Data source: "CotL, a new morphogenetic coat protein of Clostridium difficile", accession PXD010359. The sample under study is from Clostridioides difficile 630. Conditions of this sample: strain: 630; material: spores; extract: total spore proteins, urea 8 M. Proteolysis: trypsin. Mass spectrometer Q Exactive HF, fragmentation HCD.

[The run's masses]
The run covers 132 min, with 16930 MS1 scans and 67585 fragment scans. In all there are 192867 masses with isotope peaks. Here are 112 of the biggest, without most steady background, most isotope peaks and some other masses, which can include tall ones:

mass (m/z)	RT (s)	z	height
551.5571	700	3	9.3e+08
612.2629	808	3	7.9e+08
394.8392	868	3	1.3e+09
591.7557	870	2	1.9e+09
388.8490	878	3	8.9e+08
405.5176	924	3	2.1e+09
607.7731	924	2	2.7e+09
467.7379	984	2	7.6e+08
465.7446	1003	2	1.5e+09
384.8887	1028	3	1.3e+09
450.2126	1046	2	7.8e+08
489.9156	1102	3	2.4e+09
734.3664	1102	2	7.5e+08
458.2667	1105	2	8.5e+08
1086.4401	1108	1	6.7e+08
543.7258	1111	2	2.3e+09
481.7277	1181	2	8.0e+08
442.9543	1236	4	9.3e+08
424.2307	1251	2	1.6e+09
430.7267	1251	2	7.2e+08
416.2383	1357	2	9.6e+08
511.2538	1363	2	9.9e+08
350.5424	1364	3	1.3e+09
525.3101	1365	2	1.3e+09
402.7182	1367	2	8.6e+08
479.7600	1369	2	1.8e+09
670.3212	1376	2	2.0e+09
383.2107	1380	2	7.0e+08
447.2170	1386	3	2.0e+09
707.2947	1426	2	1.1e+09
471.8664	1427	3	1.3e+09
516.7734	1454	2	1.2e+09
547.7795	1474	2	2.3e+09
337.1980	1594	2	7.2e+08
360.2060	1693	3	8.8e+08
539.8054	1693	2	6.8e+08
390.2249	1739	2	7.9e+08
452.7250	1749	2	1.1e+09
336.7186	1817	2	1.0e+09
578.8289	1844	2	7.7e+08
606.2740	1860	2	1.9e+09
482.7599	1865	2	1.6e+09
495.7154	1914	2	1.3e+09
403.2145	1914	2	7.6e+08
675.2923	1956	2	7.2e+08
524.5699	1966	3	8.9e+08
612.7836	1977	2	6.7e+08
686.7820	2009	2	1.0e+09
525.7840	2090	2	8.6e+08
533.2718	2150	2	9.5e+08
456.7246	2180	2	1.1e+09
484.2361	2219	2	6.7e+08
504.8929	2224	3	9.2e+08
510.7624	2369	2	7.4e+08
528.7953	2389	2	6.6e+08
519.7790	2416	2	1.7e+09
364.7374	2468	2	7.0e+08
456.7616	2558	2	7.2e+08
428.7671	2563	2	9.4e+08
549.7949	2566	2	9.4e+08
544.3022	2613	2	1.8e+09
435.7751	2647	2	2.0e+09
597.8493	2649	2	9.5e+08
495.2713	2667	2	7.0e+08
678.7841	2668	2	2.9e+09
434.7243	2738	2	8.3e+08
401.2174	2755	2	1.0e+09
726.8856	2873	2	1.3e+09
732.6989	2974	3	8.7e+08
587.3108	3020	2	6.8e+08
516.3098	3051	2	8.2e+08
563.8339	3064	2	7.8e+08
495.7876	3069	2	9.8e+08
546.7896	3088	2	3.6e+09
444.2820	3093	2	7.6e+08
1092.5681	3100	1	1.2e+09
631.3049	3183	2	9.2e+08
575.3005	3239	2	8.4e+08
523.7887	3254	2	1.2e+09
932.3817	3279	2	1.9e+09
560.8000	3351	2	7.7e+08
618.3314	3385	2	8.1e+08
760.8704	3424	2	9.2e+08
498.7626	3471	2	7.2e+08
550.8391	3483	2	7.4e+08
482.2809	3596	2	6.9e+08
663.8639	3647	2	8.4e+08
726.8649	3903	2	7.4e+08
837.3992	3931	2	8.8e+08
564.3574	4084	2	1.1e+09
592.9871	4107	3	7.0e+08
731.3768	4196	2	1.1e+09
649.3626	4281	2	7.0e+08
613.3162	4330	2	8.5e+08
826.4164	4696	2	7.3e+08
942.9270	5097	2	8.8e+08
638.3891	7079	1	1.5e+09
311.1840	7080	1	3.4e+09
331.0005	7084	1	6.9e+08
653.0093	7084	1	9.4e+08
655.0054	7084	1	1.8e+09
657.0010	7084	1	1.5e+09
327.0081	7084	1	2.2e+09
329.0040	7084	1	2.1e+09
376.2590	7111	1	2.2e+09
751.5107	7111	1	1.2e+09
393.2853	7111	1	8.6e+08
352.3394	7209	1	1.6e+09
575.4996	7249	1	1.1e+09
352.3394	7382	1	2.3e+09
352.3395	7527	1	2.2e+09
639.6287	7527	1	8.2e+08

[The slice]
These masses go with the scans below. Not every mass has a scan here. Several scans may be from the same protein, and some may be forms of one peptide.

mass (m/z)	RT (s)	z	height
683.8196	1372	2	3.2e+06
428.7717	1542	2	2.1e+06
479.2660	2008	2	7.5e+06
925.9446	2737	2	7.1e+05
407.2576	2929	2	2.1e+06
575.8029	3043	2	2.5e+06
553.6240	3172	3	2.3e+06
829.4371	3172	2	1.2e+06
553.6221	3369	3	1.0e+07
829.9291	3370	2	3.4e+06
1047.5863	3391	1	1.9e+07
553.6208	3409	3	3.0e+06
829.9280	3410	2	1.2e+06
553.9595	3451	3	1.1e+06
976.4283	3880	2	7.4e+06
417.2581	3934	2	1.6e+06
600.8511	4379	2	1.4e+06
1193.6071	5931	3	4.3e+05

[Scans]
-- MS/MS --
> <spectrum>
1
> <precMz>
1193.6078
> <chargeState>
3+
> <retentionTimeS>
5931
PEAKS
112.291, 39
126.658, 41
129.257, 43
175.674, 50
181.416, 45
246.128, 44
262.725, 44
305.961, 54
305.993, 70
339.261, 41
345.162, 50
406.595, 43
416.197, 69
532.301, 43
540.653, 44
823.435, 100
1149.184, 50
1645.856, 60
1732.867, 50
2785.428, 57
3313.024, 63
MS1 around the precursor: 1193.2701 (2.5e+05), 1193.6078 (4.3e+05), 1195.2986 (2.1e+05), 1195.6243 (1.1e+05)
Ion assignments:
246.128 a2
345.162 b3
416.197 b4
823.435 y14++
1645.856 y14
First choice: C[Carbamidomethyl]LAAILENYQQADGSVVVPEELRPYMGVDVIK as its M+2 isotope
Conf.: 55%
Other candidates: none found
Protein: Serine--tRNA ligase (serS1, Q18C97), if the peptide is right

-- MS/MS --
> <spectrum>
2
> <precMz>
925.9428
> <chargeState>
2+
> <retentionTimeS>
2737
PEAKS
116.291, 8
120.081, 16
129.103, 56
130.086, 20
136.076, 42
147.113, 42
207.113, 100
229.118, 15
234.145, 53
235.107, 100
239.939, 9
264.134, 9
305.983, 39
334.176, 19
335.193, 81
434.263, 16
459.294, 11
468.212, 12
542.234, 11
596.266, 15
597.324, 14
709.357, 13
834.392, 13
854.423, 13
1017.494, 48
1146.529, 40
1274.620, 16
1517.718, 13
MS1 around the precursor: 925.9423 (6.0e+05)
Ion assignments:
120.081 imm. F
129.103 y1-H2O
130.086 y1-NH3
136.076 imm. Y
147.113 y1
207.113 a2
229.118 VE internal
234.145 y2
235.107 b2
334.176 b3
335.193 y3
434.263 y4
597.324 y5
834.392 b7
854.423 y7
1017.494 y8
1146.529 y9
1274.620 y10
1517.718 y12
First choice: SFVENKEYEQYVTSK
Conf.: 99%
Other candidates: none found
Protein: carbonic anhydrase (cynT, Q186A4)

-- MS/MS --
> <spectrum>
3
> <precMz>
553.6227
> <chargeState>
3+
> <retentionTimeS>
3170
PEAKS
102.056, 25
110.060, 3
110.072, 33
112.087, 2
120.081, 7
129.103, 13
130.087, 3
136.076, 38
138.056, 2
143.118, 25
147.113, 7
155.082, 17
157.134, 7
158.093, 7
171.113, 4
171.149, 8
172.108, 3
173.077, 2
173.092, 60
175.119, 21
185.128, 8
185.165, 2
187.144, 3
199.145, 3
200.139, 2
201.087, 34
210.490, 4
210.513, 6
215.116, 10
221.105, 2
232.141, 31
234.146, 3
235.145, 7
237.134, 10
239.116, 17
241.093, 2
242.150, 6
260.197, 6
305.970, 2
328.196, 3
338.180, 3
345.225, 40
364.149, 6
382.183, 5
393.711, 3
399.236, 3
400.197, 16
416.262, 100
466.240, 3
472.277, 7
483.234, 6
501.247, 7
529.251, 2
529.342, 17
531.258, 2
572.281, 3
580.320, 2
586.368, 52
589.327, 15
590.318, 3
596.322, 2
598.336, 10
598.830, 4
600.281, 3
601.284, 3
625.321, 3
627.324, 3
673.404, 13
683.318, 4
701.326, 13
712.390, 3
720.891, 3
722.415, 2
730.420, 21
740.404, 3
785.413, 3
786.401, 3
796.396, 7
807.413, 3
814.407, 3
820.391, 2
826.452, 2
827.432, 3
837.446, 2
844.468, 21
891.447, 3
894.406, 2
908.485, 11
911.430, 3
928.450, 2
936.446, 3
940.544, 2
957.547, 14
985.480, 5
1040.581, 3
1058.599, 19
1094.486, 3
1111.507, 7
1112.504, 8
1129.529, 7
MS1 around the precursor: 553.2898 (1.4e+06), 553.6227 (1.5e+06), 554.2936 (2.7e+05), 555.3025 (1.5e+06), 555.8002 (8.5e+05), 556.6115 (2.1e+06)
Ion assignments:
102.056 imm. E
110.072 imm. H
112.087 imm. R-NH3
136.076 imm. Y
143.118 GL-CO internal
157.134 LA-CO internal
158.093 y1-NH3
171.113 GL internal
173.092 a2
175.119 y1
185.128 LA internal
201.087 b2
215.116 y2-NH3
221.105 HT-H2O internal
232.141 y2
237.134 VH internal
239.116 HT internal
242.150 GLA internal
328.196 y3-NH3
338.180 VHT internal
345.225 y3
364.149 b3
399.236 y4-NH3
400.197 YVH internal
416.262 y4
466.240 HTLN internal
501.247 YVHT internal
529.342 y5
572.281 a5
586.368 y6
589.327 y12-H2O++
598.336 y12++
600.281 b5
601.284 b5 13C
673.404 y7
683.318 b6-H2O
701.326 b6
720.891 y14-NH3++
730.420 y8
785.413 y15-NH3++
796.396 b7-H2O
814.407 b7
826.452 y9-H2O
827.432 y9-NH3
844.468 y9
911.430 b8-NH3
928.450 b8
957.547 y10
985.480 b9
1040.581 y11-H2O
1058.599 y11
1111.507 b11-H2O
1112.504 b11-NH3
1129.529 b11
First choice: AEYVHTLNGSGLAIGR as its M+1 isotope
Conf.: 90%
Other candidates: none found
Protein: Serine--tRNA ligase (serS1, Q18C97)

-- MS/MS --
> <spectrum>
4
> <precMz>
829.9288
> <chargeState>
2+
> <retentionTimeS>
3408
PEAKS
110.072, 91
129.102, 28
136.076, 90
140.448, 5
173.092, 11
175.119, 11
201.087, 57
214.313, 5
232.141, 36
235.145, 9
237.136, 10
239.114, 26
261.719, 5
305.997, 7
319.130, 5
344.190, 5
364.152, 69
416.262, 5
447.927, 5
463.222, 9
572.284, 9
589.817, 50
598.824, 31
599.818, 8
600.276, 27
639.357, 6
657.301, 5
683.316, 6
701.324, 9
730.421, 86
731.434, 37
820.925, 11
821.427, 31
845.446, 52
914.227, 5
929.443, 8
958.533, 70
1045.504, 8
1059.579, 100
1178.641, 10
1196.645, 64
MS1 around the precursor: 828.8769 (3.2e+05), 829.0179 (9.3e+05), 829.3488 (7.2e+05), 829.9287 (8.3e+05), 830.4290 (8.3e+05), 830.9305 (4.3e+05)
Ion assignments:
110.072 imm. H
136.076 imm. Y
173.092 a2
175.119 y1
201.087 b2
232.141 y2
237.136 VH internal
239.114 HT internal
364.152 b3
416.262 y4
463.222 b4
572.284 a5
589.817 y12-H2O++
598.824 y12++
600.276 b5
639.357 y13-H2O++
683.316 b6-H2O
701.324 b6
730.421 y8
820.925 prec-H2O++
821.427 prec-NH3++
845.446 y9
929.443 b8
958.533 y10
1059.579 y11
1178.641 y12-H2O
1196.645 y12
First choice: AEYVHTLN[Deamidated]GSGLAIGR
Conf.: 99%
Other candidates: none found
Protein: Serine--tRNA ligase (serS1, Q18C97)

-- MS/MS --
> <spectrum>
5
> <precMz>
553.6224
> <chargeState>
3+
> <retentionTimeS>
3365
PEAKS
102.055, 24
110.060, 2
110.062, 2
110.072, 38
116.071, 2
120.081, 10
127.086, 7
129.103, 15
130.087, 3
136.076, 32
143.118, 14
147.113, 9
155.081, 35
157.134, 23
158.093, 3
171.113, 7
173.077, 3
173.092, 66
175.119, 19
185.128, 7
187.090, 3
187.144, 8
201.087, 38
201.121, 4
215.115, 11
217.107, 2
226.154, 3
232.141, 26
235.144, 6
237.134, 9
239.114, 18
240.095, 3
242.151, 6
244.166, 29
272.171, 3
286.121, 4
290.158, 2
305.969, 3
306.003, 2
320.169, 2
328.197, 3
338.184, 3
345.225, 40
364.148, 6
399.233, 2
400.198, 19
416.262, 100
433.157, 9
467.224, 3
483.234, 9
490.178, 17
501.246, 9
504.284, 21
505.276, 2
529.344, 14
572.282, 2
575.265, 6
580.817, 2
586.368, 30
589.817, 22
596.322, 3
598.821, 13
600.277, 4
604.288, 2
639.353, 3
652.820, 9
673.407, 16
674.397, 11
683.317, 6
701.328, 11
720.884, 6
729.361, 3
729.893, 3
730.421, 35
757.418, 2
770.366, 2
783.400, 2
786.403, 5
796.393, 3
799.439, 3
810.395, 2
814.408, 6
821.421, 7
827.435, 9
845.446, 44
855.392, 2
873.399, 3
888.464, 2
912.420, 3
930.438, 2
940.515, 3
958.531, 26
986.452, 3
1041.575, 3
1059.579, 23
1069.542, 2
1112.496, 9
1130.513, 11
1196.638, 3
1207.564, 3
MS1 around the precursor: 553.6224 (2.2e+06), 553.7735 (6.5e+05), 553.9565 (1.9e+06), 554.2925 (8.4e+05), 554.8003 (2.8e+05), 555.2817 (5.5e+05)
The same neutral mass as scan 4, in a different charge state. Recurring here: that scan's y2, y4, y8, y9, y10, y11, y12 and y12++.
Ion assignments:
102.055 imm. E
110.072 imm. H
136.076 imm. Y
143.118 GL-CO internal
157.134 LA-CO internal
158.093 y1-NH3
171.113 GL internal
173.092 a2
175.119 y1
185.128 LA internal
201.087 b2
215.115 y2-NH3
232.141 y2
237.134 VH internal
239.114 HT internal
242.151 GLA internal
320.169 VHT-H2O internal
328.197 y3-NH3
338.184 VHT internal
345.225 y3
364.148 b3
399.233 y4-NH3
400.198 YVH internal
416.262 y4
467.224 HTLN[Deamidated] internal
501.246 YVHT internal
529.344 y5
572.282 a5
586.368 y6
589.817 y12-H2O++
598.821 y12++
600.277 b5
639.353 y13-H2O++
673.407 y7
683.317 b6-H2O
701.328 b6
720.884 y14-H2O++
729.893 y14++
730.421 y8
796.393 b7-H2O
814.408 b7
827.435 y9-H2O
845.446 y9
912.420 b8-NH3
940.515 y10-H2O
958.531 y10
986.452 b9
1041.575 y11-H2O
1059.579 y11
1112.496 b11-H2O
1130.513 b11
1196.638 y12
First choice: AEYVHTLN[Deamidated]GSGLAIGR
Conf.: 99%
Other candidates: none found
Protein: Serine--tRNA ligase (serS1, Q18C97)

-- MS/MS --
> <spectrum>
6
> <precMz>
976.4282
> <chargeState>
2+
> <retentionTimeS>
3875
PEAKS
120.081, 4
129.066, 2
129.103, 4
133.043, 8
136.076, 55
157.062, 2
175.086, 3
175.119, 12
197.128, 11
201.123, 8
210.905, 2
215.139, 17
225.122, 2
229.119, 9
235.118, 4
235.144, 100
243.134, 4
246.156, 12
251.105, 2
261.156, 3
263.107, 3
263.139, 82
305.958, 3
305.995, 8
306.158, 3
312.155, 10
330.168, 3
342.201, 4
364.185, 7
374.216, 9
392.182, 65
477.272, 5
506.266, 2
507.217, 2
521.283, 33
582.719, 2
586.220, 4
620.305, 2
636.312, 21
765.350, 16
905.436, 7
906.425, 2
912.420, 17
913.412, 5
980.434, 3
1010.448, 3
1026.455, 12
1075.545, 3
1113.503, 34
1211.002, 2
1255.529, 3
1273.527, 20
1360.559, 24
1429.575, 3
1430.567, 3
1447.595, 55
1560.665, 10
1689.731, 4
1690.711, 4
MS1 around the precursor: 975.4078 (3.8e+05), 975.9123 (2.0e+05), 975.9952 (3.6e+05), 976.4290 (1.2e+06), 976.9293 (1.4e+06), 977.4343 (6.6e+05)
Ion assignments:
120.081 imm. F
133.043 imm. C(cam)
136.076 imm. Y
175.119 y1
201.123 IS internal
215.139 EI-CO internal
225.122 EI-H2O internal
229.119 VE internal
235.144 a2
243.134 EI internal
246.156 y2
263.139 b2
312.155 EIS-H2O internal
330.168 EIS internal
342.201 VEI internal
364.185 a3
374.216 y3
392.182 b3
521.283 y4
636.312 y5
765.350 y6
912.420 y7
1026.455 y8
1113.503 y9
1255.529 y10-H2O
1273.527 y10
1360.559 y11
1429.575 y12-H2O
1430.567 y12-NH3
1447.595 y12
1560.665 y13
1689.731 y14
First choice: YVEISSC[Carbamidomethyl]SNFEDFQAR
Conf.: 99%
Other candidates: none found
Protein: Serine--tRNA ligase (serS1, Q18C97)

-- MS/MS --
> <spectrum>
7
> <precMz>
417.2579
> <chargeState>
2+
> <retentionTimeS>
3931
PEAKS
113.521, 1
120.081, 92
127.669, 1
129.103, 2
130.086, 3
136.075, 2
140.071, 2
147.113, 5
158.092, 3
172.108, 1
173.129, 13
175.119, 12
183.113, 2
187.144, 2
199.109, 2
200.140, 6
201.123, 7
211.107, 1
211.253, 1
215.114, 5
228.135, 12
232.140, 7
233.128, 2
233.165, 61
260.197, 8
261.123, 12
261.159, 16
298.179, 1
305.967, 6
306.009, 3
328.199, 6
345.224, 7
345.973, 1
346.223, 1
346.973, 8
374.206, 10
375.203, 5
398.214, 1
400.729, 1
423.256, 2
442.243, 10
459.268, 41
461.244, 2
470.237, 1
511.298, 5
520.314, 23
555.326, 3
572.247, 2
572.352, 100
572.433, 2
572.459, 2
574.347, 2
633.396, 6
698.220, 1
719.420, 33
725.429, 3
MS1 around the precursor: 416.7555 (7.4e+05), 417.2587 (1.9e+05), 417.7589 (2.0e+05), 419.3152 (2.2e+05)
Ion assignments:
120.081 imm. F
158.092 y1-NH3
175.119 y1
200.140 IN-CO internal
215.114 y2-NH3
228.135 IN internal
232.140 y2
233.165 a2
261.159 b2
328.199 y3-NH3
345.224 y3
375.203 FIN internal
442.243 y4-NH3
459.268 y4
555.326 y5-NH3
572.352 y5
719.420 y6
First choice: LFINIGR as its M+1 isotope
Conf.: 90%
Other candidates: none found

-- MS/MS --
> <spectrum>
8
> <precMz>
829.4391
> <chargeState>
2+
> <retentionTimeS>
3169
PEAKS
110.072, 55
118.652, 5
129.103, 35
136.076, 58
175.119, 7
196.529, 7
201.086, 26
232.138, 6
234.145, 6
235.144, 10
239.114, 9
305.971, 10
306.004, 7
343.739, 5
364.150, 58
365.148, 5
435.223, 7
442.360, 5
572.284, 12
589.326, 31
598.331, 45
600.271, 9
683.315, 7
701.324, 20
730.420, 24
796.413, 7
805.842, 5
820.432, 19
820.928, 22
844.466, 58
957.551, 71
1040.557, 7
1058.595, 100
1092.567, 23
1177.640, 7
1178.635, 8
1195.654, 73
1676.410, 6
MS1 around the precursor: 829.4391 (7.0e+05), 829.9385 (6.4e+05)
Against scan 4, the neutral mass is about 0.98 Da lighter. The peaks in common include that scan's b2, b3, b5, b6, y1, y2 and y8. Moved by the same mass, divided by the ion's charge: scan 4's y9 to 844.466, y10 to 957.551, y11 to 1058.595, y12 to 1195.654, y12++ to 598.331.
Ion assignments:
110.072 imm. H
136.076 imm. Y
175.119 y1
201.086 b2
232.138 y2
239.114 HT internal
364.150 b3
572.284 a5
589.326 y12-H2O++
598.331 y12++
600.271 b5
683.315 b6-H2O
701.324 b6
730.420 y8
820.432 prec-H2O++
820.928 prec-NH3++
844.466 y9
957.551 y10
1058.595 y11
1177.640 y12-H2O
1178.635 y12-NH3
1195.654 y12
First choice: AEYVHTLNGSGLAIGR
Conf.: 99%
Other candidates: none found
Protein: Serine--tRNA ligase (serS1, Q18C97)

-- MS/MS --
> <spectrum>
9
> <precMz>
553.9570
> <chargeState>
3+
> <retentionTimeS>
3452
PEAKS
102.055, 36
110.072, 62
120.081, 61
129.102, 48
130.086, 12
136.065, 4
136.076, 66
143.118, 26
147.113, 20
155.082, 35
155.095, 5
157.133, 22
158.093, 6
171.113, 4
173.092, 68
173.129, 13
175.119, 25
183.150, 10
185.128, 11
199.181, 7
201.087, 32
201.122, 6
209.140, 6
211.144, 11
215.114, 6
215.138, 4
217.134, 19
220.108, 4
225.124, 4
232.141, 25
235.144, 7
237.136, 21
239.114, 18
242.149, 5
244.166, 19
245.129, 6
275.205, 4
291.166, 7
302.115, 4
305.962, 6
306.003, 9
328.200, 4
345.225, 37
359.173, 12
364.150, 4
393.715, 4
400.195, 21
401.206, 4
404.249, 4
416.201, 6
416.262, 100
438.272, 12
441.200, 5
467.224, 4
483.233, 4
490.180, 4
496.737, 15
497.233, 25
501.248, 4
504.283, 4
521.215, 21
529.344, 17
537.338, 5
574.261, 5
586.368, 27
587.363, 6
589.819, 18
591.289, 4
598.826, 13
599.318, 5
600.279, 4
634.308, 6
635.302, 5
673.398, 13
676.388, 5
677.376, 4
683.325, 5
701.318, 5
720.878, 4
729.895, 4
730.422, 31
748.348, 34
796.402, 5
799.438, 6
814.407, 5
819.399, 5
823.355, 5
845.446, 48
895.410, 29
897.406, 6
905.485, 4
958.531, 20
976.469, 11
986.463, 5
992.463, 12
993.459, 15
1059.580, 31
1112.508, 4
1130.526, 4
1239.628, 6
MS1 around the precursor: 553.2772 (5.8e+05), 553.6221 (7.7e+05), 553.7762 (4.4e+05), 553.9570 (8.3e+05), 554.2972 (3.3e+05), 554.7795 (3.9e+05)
Ion assignments:
102.055 imm. E
110.072 imm. H
136.076 imm. Y
143.118 GL-CO internal
157.133 LA-CO internal
158.093 y1-NH3
171.113 GL internal
173.092 a2
175.119 y1
185.128 LA internal
201.087 b2
209.140 VH-CO internal
215.114 y2-NH3
215.138 TL internal
232.141 y2
237.136 VH internal
239.114 HT internal
242.149 GLA internal
328.200 y3-NH3
345.225 y3
364.150 b3
400.195 YVH internal
416.262 y4
467.224 HTLN[Deamidated] internal
501.248 YVHT internal
529.344 y5
586.368 y6
589.819 y12-H2O++
598.826 y12++
600.279 b5
673.398 y7
701.318 b6
720.878 y14-H2O++
729.895 y14++
730.422 y8
796.402 b7-H2O
814.407 b7
845.446 y9
958.531 y10
986.463 b9
1059.580 y11
1112.508 b11-H2O
First choice: AEYVHTLN[Deamidated]GSGLAIGR as its M+1 isotope
Conf.: 90%
Other candidates: none found
Protein: Serine--tRNA ligase (serS1, Q18C97)

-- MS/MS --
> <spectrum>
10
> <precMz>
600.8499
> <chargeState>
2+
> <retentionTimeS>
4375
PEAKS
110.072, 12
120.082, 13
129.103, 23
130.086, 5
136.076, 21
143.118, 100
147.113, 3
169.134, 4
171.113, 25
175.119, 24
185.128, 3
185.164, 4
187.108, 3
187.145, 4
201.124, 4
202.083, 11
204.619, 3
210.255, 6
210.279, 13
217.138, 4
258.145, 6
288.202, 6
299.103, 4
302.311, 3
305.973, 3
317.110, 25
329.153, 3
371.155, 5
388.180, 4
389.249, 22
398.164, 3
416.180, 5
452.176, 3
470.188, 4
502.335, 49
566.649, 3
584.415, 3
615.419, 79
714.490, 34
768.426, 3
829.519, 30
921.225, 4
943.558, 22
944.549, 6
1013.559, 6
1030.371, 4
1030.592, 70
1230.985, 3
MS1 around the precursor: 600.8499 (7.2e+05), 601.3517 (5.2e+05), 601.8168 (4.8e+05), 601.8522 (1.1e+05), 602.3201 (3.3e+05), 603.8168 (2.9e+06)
Ion assignments:
143.118 a2
171.113 b2
175.119 y1
201.124 IS internal
202.083 SN internal
258.145 b3
288.202 y2
317.110 SND internal
389.249 y3
416.180 SNDV internal
470.188 b5-NH3
502.335 y4
615.419 y5
714.490 y6
829.519 y7
943.558 y8
1013.559 y9-NH3
1030.592 y9
First choice: GISNDVILTLR
Conf.: 99%
Other candidates: none found
Protein: carbonic anhydrase (cynT, Q186A4)

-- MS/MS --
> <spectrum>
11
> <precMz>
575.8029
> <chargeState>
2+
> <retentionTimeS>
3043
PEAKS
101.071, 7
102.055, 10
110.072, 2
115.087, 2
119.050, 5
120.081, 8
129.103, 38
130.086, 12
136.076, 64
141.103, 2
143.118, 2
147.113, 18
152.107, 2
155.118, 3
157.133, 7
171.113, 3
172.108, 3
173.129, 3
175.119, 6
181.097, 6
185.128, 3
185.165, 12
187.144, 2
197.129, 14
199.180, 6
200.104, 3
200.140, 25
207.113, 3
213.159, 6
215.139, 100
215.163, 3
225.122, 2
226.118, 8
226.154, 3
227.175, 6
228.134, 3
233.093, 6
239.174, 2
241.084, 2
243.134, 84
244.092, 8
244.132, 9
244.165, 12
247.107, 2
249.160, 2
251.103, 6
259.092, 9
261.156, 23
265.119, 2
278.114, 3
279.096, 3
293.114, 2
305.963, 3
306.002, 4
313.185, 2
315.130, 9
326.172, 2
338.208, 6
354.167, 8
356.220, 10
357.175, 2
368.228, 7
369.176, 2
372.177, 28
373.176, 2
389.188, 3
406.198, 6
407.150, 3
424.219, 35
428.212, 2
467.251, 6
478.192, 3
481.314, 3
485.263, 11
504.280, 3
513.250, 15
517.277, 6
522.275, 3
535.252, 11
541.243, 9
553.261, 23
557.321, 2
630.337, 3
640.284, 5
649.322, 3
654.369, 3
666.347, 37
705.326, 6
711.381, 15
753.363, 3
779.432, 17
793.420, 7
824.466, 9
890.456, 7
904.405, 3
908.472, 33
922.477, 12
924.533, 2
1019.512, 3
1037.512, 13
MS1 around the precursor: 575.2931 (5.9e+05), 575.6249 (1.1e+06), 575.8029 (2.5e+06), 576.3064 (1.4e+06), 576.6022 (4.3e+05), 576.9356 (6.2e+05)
Ion assignments:
102.055 imm. E
129.103 y1-H2O
130.086 y1-NH3
136.076 imm. Y
147.113 y1
199.180 IL-CO internal
215.139 a2
225.122 b2-H2O
227.175 IL internal
241.084 EE-H2O internal
243.134 b2
244.132 y2-NH3
259.092 EE internal
261.156 y2
265.119 EY-CO internal
278.114 YN internal
293.114 EY internal
338.208 EIL-H2O internal
354.167 b3-H2O
356.220 EIL internal
372.177 b3
406.198 LEY internal
424.219 y3
467.251 b4-H2O
485.263 b4
535.252 y4-H2O
553.261 y4
649.322 y5-NH3
666.347 y5
779.432 y6
890.456 b7
908.472 y7
1019.512 y8-H2O
1037.512 y8
First choice: LEEILEYNK
Conf.: 99%
Other candidates: none found
Protein: carbonic anhydrase (cynT, Q186A4)

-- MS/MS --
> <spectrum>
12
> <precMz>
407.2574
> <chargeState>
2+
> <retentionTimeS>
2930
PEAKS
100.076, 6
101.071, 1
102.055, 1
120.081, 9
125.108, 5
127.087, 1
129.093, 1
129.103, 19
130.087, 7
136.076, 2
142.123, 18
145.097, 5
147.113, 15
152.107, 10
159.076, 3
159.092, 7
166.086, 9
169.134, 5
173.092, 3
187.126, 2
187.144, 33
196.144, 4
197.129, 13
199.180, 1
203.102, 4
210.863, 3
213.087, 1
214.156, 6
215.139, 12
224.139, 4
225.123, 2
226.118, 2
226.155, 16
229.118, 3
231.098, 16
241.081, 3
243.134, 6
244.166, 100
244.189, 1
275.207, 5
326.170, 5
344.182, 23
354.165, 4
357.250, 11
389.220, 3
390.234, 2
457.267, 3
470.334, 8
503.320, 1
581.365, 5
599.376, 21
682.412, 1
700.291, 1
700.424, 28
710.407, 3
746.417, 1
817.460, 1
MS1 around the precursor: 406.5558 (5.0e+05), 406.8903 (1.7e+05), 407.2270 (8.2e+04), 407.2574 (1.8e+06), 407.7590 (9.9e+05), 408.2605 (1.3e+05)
Ion assignments:
102.055 imm. E
129.103 y1-H2O
130.087 y1-NH3
147.113 y1
187.144 a2
197.129 b2-H2O
203.102 TE-CO internal
213.087 TE-H2O internal
215.139 b2
225.123 EL-H2O internal
226.155 y2-H2O
231.098 TE internal
243.134 EL internal
244.166 y2
326.170 b3-H2O
344.182 b3
357.250 y3
457.267 b4
470.334 y4
581.365 y5-H2O
599.376 y5
682.412 y6-H2O
700.424 y6
First choice: LTELLPK
Conf.: 99%
Other candidates: none found
Protein: carbonic anhydrase (cynT, Q186A4)

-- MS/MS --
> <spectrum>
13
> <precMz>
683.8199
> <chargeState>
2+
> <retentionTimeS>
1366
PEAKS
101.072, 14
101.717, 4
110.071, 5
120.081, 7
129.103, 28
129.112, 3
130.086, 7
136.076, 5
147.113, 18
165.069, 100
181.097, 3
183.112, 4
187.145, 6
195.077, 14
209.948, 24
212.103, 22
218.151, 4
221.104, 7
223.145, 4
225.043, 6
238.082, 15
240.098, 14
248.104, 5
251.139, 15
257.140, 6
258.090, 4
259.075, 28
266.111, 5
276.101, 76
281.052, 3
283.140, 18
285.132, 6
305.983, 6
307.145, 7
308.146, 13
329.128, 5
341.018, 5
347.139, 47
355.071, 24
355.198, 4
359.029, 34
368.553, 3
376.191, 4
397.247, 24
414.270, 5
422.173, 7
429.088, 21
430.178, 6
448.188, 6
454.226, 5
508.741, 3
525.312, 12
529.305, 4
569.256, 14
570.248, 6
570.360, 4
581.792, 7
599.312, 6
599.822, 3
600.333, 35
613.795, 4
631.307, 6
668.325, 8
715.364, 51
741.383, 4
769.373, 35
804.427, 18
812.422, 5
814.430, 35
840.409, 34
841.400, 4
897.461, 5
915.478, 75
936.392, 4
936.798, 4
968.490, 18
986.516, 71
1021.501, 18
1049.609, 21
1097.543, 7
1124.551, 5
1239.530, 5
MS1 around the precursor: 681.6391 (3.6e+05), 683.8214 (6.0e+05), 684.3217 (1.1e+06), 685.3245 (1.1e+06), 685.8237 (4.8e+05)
Ion assignments: nothing assigned
First choice: no peptide assigned

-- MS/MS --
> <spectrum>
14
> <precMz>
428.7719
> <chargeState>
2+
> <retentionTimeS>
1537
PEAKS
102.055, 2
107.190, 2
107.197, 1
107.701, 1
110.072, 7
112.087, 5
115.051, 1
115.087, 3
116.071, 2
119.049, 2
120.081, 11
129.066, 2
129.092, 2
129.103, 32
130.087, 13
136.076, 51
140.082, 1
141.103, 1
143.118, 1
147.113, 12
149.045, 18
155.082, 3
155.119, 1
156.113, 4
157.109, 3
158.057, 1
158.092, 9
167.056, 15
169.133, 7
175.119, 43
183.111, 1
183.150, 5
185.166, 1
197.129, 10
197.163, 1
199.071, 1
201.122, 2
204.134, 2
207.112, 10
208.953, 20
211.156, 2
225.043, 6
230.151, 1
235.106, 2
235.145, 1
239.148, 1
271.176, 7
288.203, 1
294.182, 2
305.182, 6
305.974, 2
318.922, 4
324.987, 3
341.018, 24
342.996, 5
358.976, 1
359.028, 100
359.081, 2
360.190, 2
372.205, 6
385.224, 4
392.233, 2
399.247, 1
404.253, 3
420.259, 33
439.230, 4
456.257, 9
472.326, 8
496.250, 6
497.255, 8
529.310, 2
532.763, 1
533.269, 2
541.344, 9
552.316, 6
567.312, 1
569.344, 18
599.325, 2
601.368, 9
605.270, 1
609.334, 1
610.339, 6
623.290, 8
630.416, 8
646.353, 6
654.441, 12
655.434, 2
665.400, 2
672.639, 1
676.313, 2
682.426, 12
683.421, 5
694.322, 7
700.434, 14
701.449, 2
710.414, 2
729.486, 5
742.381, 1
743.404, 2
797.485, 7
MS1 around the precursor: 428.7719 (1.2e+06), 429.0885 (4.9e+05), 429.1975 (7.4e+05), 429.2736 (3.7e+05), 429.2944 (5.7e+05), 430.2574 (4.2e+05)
Ion assignments:
102.055 imm. E
112.087 imm. R-NH3
157.109 y1-H2O
158.092 y1-NH3
175.119 y1
239.148 b2-NH3
271.176 y2-NH3
288.203 y2
385.224 b3
420.259 prec-NH3++
439.230 b4-NH3
456.257 b4
472.326 y4
541.344 a5
552.316 b5-NH3
569.344 b5
601.368 y5
665.400 b6-NH3
682.426 b6
700.434 y6
First choice: RVEAILR
Conf.: 99%
Other candidates: none found
Protein: Stage 0 sporulation protein A homolog (CD630_21140, Q185Q1)

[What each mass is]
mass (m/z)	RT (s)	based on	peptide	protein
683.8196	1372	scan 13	unlabelled	-
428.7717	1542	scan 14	RVEAILR	Stage 0 sporulation protein A homolog (Q185Q1)
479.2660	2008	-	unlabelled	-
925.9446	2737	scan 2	SFVENKEYEQYVTSK	cynT
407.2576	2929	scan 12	LTELLPK	cynT
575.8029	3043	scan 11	LEEILEYNK	cynT
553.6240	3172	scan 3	AEYVHTLNGSGLAIGR as its M+1 isotope	serS1
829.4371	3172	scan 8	AEYVHTLNGSGLAIGR	serS1
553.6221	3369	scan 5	AEYVHTLN[Deamidated]GSGLAIGR	serS1
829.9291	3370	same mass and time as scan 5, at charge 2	AEYVHTLN[Deamidated]GSGLAIGR	serS1
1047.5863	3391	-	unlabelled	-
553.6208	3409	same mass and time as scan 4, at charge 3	AEYVHTLN[Deamidated]GSGLAIGR	serS1
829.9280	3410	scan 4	AEYVHTLN[Deamidated]GSGLAIGR	serS1
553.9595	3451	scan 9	AEYVHTLN[Deamidated]GSGLAIGR as its M+1 isotope	serS1
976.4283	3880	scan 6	YVEISSC[Carbamidomethyl]SNFEDFQAR	serS1
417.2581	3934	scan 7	LFINIGR as its M+1 isotope	-
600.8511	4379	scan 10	GISNDVILTLR	cynT
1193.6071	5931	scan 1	C[Carbamidomethyl]LAAILENYQQADGSVVVPEELRPYMGVDVIK as its M+2 isotope (uncertain)	serS1, if the peptide is right

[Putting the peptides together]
- Scans 2, 10, 11 and 12: 4 peptides of carbonic anhydrase (cynT, Q186A4). These scans cover residues 4-27, 43-49 and 117-127 of its 188 residues.
- Scans 3, 4, 5, 6, 8 and 9: 2 peptides of Serine--tRNA ligase (serS1, Q18C97). These scans cover residues 347-362 and 376-391 of its 423 residues. Scan 1 may belong here too.